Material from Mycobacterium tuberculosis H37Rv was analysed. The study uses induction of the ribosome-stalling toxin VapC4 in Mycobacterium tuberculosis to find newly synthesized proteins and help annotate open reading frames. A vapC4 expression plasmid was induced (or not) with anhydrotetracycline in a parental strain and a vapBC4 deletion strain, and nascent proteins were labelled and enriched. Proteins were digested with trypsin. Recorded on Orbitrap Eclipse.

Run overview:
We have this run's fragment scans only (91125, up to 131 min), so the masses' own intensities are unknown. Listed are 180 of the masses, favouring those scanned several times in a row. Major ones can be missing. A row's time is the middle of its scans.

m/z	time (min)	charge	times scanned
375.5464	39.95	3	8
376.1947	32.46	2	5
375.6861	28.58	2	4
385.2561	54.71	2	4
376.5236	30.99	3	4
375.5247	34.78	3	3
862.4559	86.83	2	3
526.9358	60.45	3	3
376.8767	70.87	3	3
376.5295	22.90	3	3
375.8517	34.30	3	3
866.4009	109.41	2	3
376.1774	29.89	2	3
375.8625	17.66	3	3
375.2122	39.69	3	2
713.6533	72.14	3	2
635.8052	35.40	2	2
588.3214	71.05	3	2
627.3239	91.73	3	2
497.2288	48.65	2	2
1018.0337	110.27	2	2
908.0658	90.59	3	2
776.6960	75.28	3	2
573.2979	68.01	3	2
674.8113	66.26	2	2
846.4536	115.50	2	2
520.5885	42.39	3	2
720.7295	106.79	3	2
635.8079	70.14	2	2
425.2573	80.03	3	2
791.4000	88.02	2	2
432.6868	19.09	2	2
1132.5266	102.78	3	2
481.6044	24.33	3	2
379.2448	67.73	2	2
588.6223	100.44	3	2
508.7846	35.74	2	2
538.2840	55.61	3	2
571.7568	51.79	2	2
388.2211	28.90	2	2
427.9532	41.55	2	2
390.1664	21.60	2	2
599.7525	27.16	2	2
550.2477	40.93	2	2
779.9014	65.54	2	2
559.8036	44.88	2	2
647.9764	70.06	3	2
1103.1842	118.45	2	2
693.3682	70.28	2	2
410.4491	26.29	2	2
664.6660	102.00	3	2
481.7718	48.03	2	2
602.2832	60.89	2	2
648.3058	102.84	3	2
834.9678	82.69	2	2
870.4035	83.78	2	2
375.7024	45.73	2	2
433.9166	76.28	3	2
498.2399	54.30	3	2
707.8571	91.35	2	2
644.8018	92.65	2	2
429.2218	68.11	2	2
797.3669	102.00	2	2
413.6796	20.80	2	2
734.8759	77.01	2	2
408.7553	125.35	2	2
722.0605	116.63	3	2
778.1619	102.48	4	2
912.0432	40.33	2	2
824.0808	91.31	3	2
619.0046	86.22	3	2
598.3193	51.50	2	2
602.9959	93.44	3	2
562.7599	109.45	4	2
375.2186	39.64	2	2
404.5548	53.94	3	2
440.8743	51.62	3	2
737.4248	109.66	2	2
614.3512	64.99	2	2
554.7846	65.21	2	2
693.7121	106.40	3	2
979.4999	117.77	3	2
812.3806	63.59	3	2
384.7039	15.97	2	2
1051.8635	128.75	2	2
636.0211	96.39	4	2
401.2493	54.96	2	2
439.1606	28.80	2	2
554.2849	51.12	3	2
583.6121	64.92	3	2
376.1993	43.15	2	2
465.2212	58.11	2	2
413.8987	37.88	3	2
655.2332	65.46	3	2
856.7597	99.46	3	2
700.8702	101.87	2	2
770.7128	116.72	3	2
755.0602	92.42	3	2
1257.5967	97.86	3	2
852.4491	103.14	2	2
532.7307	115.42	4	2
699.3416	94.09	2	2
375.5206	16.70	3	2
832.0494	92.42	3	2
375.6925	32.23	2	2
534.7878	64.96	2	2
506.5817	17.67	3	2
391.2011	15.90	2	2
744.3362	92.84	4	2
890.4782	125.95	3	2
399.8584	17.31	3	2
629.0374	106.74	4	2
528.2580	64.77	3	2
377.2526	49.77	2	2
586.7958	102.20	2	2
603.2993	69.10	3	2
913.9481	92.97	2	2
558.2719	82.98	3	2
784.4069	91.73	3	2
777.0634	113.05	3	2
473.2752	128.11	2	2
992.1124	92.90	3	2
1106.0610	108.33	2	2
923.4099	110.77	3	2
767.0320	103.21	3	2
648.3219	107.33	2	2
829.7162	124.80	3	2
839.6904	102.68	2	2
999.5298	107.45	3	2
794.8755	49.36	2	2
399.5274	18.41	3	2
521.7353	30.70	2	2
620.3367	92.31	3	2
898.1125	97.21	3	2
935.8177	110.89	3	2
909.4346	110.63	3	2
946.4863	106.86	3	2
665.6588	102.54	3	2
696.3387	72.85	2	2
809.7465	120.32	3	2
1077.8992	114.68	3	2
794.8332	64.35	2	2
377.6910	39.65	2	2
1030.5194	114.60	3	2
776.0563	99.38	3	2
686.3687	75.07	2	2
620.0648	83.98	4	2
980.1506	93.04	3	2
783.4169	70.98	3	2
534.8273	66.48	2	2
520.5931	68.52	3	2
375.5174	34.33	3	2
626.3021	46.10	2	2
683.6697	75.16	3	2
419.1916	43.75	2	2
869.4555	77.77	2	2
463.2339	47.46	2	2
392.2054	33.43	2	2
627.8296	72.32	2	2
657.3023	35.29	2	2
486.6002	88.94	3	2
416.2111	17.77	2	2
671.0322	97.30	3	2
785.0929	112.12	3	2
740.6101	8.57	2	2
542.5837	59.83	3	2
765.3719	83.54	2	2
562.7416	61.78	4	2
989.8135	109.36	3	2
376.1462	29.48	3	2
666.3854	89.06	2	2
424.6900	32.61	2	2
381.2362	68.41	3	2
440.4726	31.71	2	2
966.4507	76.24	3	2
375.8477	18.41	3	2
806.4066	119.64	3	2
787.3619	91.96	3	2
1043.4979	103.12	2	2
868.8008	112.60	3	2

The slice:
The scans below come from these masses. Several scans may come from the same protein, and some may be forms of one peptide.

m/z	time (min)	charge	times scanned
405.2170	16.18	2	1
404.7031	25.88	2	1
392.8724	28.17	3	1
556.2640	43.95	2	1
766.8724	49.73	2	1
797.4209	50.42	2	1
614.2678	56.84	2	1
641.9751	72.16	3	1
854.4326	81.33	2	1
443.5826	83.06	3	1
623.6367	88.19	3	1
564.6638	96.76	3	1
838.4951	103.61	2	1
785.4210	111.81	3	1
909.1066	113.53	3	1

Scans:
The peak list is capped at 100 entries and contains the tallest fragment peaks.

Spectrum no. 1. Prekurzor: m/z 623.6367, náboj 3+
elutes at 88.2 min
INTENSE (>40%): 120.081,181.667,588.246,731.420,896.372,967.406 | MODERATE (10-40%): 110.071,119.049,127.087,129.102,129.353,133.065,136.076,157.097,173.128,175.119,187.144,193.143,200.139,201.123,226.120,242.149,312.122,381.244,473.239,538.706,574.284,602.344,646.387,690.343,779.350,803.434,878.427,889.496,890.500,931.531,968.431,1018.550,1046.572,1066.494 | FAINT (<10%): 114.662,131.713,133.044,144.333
ID: ATAVEAFIVAGGGHPPASC[Carbamidomethyl]G - 0.90
From: Uncharacterized protein (Rv1778c, O33181)
Ions assigned:
immonium H 110.07
immonium F 120.08
immonium C(cam) 133.04
b_3-18 226.12
y_6 588.25
b_7 690.34
b_8 803.43
y_10 896.37
y_11 967.41

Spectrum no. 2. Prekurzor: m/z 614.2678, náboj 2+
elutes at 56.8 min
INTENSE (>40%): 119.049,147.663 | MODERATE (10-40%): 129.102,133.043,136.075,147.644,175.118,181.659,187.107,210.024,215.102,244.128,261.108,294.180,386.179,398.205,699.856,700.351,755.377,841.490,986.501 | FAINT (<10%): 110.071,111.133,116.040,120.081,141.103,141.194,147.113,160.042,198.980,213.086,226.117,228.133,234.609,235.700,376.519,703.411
ID: unassigned

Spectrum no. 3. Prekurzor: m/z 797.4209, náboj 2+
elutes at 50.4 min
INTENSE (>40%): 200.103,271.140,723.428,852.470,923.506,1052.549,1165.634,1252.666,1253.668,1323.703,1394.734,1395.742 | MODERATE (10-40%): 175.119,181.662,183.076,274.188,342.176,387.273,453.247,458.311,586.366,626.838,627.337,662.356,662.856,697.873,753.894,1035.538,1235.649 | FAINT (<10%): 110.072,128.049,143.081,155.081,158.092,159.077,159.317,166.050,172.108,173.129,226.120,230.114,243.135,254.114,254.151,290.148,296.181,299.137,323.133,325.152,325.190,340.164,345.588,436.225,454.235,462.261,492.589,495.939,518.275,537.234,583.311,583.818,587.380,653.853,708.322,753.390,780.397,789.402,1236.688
ID: AQAASLEAEHQAIVR - 0.99
From: ESAT-6-like protein EsxN (esxN, P9WNJ3)
Ions assigned:
immonium H 110.07
AA internal 143.08
y_1-17 158.09
AS internal 159.08
a_2 172.11
y_1 175.12
b_2-17 183.08
b_2 200.10
AAS internal 230.11
LE internal 243.14
b_3-17 254.11
b_3 271.14
y_2 274.19
b_4-17 325.15
b_4 342.18
y_3 387.27
y_8-18^2 453.25
y_4 458.31
y_8^2 462.26
y_5 586.37
y_11^2 626.84
y_11^2 iso1 627.34
y_12^2 662.36
y_12^2 iso1 662.86
y_13^2 697.87
y_6 723.43
y_14-17^2 753.39
y_14-17^2 iso1 753.89
y_7 852.47
y_8 923.51
y_9 1052.55
y_10 1165.63
y_11-17 1235.65
y_11 1252.67
y_11 iso1 1253.67
y_12 1323.70
y_13 1394.73
y_13 iso1 1395.74

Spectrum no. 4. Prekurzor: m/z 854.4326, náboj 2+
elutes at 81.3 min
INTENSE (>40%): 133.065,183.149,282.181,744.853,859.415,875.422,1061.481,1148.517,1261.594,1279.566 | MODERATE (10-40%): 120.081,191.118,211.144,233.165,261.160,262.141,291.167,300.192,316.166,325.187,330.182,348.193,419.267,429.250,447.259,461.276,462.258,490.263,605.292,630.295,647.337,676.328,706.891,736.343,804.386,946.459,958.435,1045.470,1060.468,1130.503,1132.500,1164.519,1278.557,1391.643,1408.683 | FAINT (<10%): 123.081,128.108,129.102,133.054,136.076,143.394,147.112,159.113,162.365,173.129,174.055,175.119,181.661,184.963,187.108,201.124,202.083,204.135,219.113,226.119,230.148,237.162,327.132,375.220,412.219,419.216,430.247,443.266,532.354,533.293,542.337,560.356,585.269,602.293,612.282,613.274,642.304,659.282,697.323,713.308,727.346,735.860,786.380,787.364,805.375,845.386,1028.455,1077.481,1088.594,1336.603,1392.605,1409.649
ID: VSLFLSDAAQADAQSGK - 0.99
From: Uncharacterized protein (Rv1778c, O33181)
Ions assigned:
immonium F 120.08
y_1-18 129.10
y_1 147.11
a_2 159.11
SL-28 internal 173.13
b_2 187.11
SL internal 201.12
y_2 204.14
LF-28 internal 233.17
LF internal 261.16
b_3-18 282.18
y_3 291.17
b_3 300.19
SLF-18 internal 330.18
SLF internal 348.19
a_4 419.27
b_4-18 429.25
b_4 447.26
SLFL internal 461.28
y_5 490.26
b_5-18 542.34
y_6 605.29
y_7 676.33
y_8-18 786.38
y_8-17 787.36
y_8 804.39
y_9 875.42
y_10 946.46
y_11 1061.48
y_12-18 1130.50
y_12 1148.52
y_13 1261.59
y_14-17 1391.64
y_14 1408.68

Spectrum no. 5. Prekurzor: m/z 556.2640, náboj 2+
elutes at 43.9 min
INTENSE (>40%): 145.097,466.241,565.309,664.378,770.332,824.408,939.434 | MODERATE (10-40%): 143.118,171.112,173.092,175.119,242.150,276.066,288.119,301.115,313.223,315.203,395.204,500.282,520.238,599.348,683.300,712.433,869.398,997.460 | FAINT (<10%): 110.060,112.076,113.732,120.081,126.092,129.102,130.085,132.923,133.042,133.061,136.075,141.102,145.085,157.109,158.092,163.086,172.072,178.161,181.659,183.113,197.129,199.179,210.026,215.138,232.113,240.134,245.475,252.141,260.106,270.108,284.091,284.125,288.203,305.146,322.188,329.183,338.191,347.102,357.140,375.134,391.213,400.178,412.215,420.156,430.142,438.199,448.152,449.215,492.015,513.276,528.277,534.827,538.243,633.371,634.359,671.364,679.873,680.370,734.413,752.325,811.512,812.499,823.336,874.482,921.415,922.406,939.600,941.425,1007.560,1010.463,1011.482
ID: TADC[Carbamidomethyl]VVAGYR - 0.99
From: DNA ligase C (ligC, L0TDE1)
Ions assigned:
immonium C(cam) 133.04
immonium Y 136.08
VA-28 internal 143.12
a_2 145.10
y_1-18 157.11
y_1-17 158.09
VA internal 171.11
b_2 173.09
y_1 175.12
C[Carbamidomethyl]V-28 internal 232.11
C[Carbamidomethyl]V internal 260.11
b_3-18 270.11
DC[Carbamidomethyl] internal 276.07
b_3 288.12
ADC[Carbamidomethyl] internal 347.10
DC[Carbamidomethyl]V internal 375.13
y_3 395.20
a_4 420.16
b_4-18 430.14
b_4 448.15
y_4-17 449.22
y_4 466.24
y_5 565.31
y_6 664.38
y_7 824.41
y_8-17 922.41
y_8 939.43
y_9 1010.46

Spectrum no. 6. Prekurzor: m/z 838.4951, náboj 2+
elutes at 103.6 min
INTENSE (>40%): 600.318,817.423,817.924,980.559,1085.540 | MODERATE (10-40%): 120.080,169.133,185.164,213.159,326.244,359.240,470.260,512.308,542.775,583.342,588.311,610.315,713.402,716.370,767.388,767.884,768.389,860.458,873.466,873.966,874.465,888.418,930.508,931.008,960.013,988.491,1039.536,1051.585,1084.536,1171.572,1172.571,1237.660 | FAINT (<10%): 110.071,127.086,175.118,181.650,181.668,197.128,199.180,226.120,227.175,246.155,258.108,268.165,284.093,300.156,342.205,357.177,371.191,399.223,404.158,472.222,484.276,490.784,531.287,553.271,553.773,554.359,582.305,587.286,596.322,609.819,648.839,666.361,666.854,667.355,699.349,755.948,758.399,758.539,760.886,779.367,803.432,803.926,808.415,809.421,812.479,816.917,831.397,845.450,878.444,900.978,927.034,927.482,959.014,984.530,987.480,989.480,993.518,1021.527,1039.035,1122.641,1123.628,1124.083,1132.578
ID: VILLDAAPAVLPPMGAK - 0.99
From: Type II NADH:quinone oxidoreductase Ndh (ndh, P95160)
Ions assigned:
a_2 185.16
b_2 213.16
DAA internal 258.11
PAV internal 268.17
LDA internal 300.16
b_3 326.24
LLD internal 342.21
LDAA internal 371.19
y_10^2 490.78
b_5 554.36
y_6 600.32
y_7 713.40
y_10 980.56
y_12 1122.64
y_13 1237.66
Likely interfering peptide: KRHPDLDENLISDVILGC[Carbamidomethyl]VSPVGDQGGDIAR (4+, m/z 837.18): y_1 175.12, y_2 246.16, y_3 359.24, y_5 531.29, y_6 588.31, y_7 716.37, y_8 831.40, y_9 888.42, y_10 987.48, y_11 1084.54, y_12 1171.57

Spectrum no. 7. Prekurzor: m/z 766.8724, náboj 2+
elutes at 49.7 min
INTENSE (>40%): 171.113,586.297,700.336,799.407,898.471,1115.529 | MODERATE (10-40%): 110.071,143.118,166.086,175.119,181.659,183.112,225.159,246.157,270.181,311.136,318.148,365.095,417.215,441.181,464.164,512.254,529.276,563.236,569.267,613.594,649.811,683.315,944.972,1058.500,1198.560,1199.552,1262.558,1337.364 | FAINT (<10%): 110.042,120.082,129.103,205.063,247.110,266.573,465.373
ID: no peptide assigned
Seems to contain ions of: VAVM[Oxidation]GC[Carbamidomethyl]VVNGPGEAR (2+, m/z 766.37): b_2 171.11, y_1 175.12, y_2 246.16, b_3 270.18, b_4 417.22, y_5 529.28, y_6 586.30, y_7 700.34, y_8 799.41, y_9 898.47, y_10 1058.50, y_11 1115.53, y_12 1262.56

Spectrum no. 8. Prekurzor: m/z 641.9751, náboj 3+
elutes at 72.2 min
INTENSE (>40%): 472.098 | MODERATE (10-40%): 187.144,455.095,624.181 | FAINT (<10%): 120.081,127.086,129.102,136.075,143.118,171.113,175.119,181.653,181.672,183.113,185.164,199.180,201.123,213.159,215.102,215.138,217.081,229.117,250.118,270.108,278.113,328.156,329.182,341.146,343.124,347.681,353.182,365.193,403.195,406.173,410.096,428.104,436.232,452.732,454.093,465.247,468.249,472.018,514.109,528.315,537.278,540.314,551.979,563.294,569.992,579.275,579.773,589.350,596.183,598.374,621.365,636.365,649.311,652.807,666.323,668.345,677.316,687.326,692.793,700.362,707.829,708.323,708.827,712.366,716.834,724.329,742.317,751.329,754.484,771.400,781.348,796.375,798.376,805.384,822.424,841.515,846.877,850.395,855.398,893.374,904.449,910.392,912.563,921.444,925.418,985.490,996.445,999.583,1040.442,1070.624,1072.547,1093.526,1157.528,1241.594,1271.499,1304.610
ID: TINYQFGDVDAHGAM[Oxidation]IR - 0.90
From: ESAT-6-like protein EsxN (esxN, P9WNJ3) (or a close relative)
Ions assigned:
immonium F 120.08
immonium Y 136.08
y_1 175.12
a_2 187.14
b_2 215.14
b_3 329.18
y_5 563.29
y_11^2 579.28
y_11^2 iso1 579.77
y_12^2 652.81
y_6 700.36
y_13-18^2 707.83
y_13-17^2 708.32
y_13-17^2 iso1 708.83
y_13^2 716.83
y_7 771.40
y_14^2 798.38
y_8-64 822.42
y_15-17^2 846.88
y_15^2 855.40
y_9 985.49
y_11 1157.53
y_12 1304.61
Likely interfering peptide: HVEVPDQVVAVGDDAM[Oxidation]VK (3+, m/z 641.99): b_4 465.25, y_7 751.33, b_7 805.38, y_8 850.40, b_8 904.45

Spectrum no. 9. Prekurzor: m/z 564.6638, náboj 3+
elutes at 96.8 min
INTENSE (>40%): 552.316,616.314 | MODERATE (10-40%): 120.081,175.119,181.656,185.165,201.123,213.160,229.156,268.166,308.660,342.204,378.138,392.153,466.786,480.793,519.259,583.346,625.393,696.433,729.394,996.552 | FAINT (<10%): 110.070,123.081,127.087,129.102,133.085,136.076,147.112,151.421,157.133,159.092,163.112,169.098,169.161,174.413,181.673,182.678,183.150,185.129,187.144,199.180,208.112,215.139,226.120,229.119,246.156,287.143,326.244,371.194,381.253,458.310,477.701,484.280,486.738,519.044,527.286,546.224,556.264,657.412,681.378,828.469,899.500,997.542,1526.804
Compared with scan 6, the neutral mass is about 15.99 Da heavier. Shared peaks include scan 6's b_2 and b_3. Moved by the same mass: that scan's y_6 to 616.31, y_7 to 729.39, y_10 to 996.55.
ID: VILLDAAPAVLPPM[Oxidation]GAK - 0.99
From: Type II NADH:quinone oxidoreductase Ndh (ndh, P95160)
Ions assigned:
y_1-18 129.10
y_1 147.11
a_2 185.17
y_2-17 201.12
b_2 213.16
PAV internal 268.17
y_6^2 308.66
b_3 326.24
LLD internal 342.20
LDAA internal 371.19
PAVL internal 381.25
y_5 519.26
y_6-64 552.32
y_6 616.31
b_6 625.39
b_7 696.43
y_7 729.39
y_8 828.47
y_9 899.50
y_10 996.55

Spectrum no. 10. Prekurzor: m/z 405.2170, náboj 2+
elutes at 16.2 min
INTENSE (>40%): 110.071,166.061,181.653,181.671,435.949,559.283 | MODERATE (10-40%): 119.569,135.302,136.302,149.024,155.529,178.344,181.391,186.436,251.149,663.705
ID: IHPAESR - 0.60
From: DNA ligase C (ligC, L0TDE1), if the peptide is right
Ions assigned:
immonium H 110.07
b_2 251.15
y_5 559.28

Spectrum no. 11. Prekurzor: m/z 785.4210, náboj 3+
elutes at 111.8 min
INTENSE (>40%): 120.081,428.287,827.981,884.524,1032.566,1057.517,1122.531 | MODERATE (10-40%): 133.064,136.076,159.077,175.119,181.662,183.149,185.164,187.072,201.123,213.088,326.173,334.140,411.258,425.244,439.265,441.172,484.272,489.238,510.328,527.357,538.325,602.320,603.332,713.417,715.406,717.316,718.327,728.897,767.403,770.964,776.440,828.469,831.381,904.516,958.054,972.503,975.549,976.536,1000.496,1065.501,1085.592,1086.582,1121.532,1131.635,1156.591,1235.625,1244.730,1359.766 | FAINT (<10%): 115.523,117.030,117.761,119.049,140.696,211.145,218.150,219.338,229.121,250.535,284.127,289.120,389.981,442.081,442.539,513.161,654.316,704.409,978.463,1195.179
ID: LVGDVPIYDIIVGN[Deamidated]GDGEVPLAK - 0.85
From: Uncharacterized protein Rv2219 (Rv2219, P9WLI1)
Ions assigned:
immonium Y 136.08
a_2 185.16
y_2-17 201.12
y_2 218.15
EVP internal 326.17
y_4-17 411.26
y_4 428.29
b_5 484.27
PIYD internal 489.24
y_5-17 510.33
y_5 527.36
PIYDI internal 602.32
y_7 713.42
PIYDII internal 715.41
b_9 972.50
y_19-18^2 976.54
y_10 1000.50
y_11 1057.52
b_10 1085.59
y_12 1156.59

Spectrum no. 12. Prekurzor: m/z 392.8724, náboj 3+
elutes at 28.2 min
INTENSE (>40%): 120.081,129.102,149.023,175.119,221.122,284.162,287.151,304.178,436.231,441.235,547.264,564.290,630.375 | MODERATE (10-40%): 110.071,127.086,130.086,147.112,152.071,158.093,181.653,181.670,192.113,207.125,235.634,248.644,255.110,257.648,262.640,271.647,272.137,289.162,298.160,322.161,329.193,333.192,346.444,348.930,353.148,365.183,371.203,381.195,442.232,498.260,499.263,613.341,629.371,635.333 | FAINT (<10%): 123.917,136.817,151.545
ID: FRHTAQFNR - 0.99
From: DNA ligase C (ligC, L0TDE1)
Ions assigned:
immonium H 110.07
immonium F 120.08
y_1-17 158.09
y_1 175.12
b_3^2 221.12
b_4-18^2 262.64
b_4^2 271.65
y_2-17 272.14
b_2-17 287.15
y_2 289.16
b_5-18^2 298.16
b_2 304.18
y_3 436.23
b_3 441.24
y_4-17 547.26
y_4 564.29
y_5 635.33

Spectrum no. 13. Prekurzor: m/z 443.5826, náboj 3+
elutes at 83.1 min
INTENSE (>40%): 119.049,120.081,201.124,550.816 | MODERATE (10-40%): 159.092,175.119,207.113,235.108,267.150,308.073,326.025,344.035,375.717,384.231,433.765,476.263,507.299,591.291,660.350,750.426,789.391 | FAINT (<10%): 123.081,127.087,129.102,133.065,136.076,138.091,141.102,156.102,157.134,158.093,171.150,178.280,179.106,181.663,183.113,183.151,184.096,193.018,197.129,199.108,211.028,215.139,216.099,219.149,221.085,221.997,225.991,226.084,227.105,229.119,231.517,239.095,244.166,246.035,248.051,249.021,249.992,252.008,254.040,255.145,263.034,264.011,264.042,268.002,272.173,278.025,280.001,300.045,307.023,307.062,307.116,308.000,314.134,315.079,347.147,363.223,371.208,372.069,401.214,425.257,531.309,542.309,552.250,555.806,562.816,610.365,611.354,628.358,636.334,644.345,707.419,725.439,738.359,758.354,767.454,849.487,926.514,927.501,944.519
ID: DLSFVPLRPER - 0.98
From: DNA ligase C (ligC, L0TDE1)
Ions assigned:
immonium F 120.08
y_1-17 158.09
y_1 175.12
VP internal 197.13
PE-28 internal 199.11
a_2 201.12
SF-28 internal 207.11
PE internal 227.11
b_2 229.12
SF internal 235.11
y_6-17^2 375.72
y_6^2 384.23
y_3 401.21
y_7^2 433.77
y_8^2 507.30
y_9^2 550.82
y_6-17 750.43
y_6 767.45

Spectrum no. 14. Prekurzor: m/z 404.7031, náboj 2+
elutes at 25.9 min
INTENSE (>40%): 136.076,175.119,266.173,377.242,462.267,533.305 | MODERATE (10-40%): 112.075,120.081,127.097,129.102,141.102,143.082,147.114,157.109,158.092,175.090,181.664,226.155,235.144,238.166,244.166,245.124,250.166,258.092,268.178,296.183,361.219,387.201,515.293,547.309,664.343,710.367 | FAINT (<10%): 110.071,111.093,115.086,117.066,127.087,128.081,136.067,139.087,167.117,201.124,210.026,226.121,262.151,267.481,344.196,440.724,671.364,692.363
ID: GSMATVSR - 0.99
From: Type II NADH:quinone oxidoreductase Ndh (ndh, P95160)
Ions assigned:
a_2 117.07
y_1-18 157.11
y_1-17 158.09
y_1 175.12
y_2-17 245.12
b_3-18 258.09
y_2 262.15
y_3-17 344.20
y_3 361.22
y_4 462.27
y_5-18 515.29
y_5 533.31
y_6 664.34

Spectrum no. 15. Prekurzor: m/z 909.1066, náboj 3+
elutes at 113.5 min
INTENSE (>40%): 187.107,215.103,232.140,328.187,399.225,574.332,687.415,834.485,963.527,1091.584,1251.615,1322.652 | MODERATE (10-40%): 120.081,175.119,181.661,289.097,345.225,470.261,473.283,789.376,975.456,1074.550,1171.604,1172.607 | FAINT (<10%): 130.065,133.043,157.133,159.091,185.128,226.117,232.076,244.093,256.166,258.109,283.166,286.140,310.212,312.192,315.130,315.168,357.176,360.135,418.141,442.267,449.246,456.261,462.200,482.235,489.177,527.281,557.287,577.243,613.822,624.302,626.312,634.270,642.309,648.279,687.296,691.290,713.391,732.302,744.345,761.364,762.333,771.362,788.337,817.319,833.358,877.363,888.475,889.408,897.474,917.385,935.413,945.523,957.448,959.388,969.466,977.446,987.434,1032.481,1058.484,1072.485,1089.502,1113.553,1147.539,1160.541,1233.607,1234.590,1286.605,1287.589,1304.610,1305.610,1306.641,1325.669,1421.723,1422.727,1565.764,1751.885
ID: DVLAAGDFWGGAGSVAC[Carbamidomethyl]QEFITQLGR - 0.99
From: ESAT-6-like protein EsxN (esxN, P9WNJ3) (or a close relative)
Ions assigned:
immonium F 120.08
immonium C(cam) 133.04
LA-28 internal 157.13
immonium W 159.09
y_1 175.12
LA internal 185.13
a_2 187.11
b_2 215.10
AC[Carbamidomethyl] internal 232.08
y_2 232.14
AGD internal 244.09
LAA internal 256.17
QE internal 258.11
C[Carbamidomethyl]Q internal 289.10
AAGD internal 315.13
AGSV internal 315.17
b_3 328.19
y_3 345.23
AC[Carbamidomethyl]Q internal 360.14
b_4 399.23
C[Carbamidomethyl]QE internal 418.14
a_5 442.27
y_4-17 456.26
b_5 470.26
y_4 473.28
AC[Carbamidomethyl]QE internal 489.18
b_6 527.28
y_5 574.33
b_7-18 624.30
y_10^2 626.31
b_7 642.31
y_6 687.42
b_8-18 771.36
b_8 789.38
y_7 834.49
y_8-18 945.52
b_9-18 957.45
y_8 963.53
b_9 975.46
b_10 1032.48
y_9-17 1074.55
b_11 1089.50
y_9 1091.58
b_12 1160.54
y_10-18 1233.61
y_10-17 1234.59
y_10 1251.62
y_11 1322.65
y_12 1421.72
y_12 iso1 1422.73
y_14 1565.76

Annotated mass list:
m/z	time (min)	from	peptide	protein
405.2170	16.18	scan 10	IHPAESR (uncertain)	ligC, if the peptide is right
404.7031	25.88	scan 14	GSMATVSR	ndh
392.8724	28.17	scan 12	FRHTAQFNR	ligC
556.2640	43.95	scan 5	TADC[Carbamidomethyl]VVAGYR	ligC
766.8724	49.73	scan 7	unlabelled	-
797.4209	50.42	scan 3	AQAASLEAEHQAIVR	esxN
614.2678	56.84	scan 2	unlabelled	-
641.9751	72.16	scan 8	TINYQFGDVDAHGAM[Oxidation]IR	esxN (or a close relative)
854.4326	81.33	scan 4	VSLFLSDAAQADAQSGK	Uncharacterized protein (O33181)
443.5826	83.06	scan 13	DLSFVPLRPER	ligC
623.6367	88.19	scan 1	ATAVEAFIVAGGGHPPASC[Carbamidomethyl]G	Uncharacterized protein (O33181)
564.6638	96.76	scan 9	VILLDAAPAVLPPM[Oxidation]GAK	ndh
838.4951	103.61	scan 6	VILLDAAPAVLPPMGAK	ndh
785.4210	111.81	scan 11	LVGDVPIYDIIVGN[Deamidated]GDGEVPLAK	Rv2219
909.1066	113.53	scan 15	DVLAAGDFWGGAGSVAC[Carbamidomethyl]QEFITQLGR	esxN (or a close relative)

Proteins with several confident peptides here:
- Scans 1 and 4: 2 peptides of Uncharacterized protein (Rv1778c, O33181). These scans cover residues 3-19 and 130-149 of its 149 residues.
- Scans 3, 8 and 15: 3 peptides of ESAT-6-like protein EsxN (esxN, P9WNJ3). These scans cover residues 2-59 of its 94 residues. 2 of the peptides could also come from a close relative.
- Scans 5, 12 and 13: 3 peptides of DNA ligase C (ligC, L0TDE1). These scans cover residues 205-214, 295-305 and 319-327 of its 358 residues. Scan 10 may belong here too.
- Scans 6, 9 and 14: 2 peptides of Type II NADH:quinone oxidoreductase Ndh (ndh, P95160). These scans cover residues 211-227 and 368-375 of its 463 residues.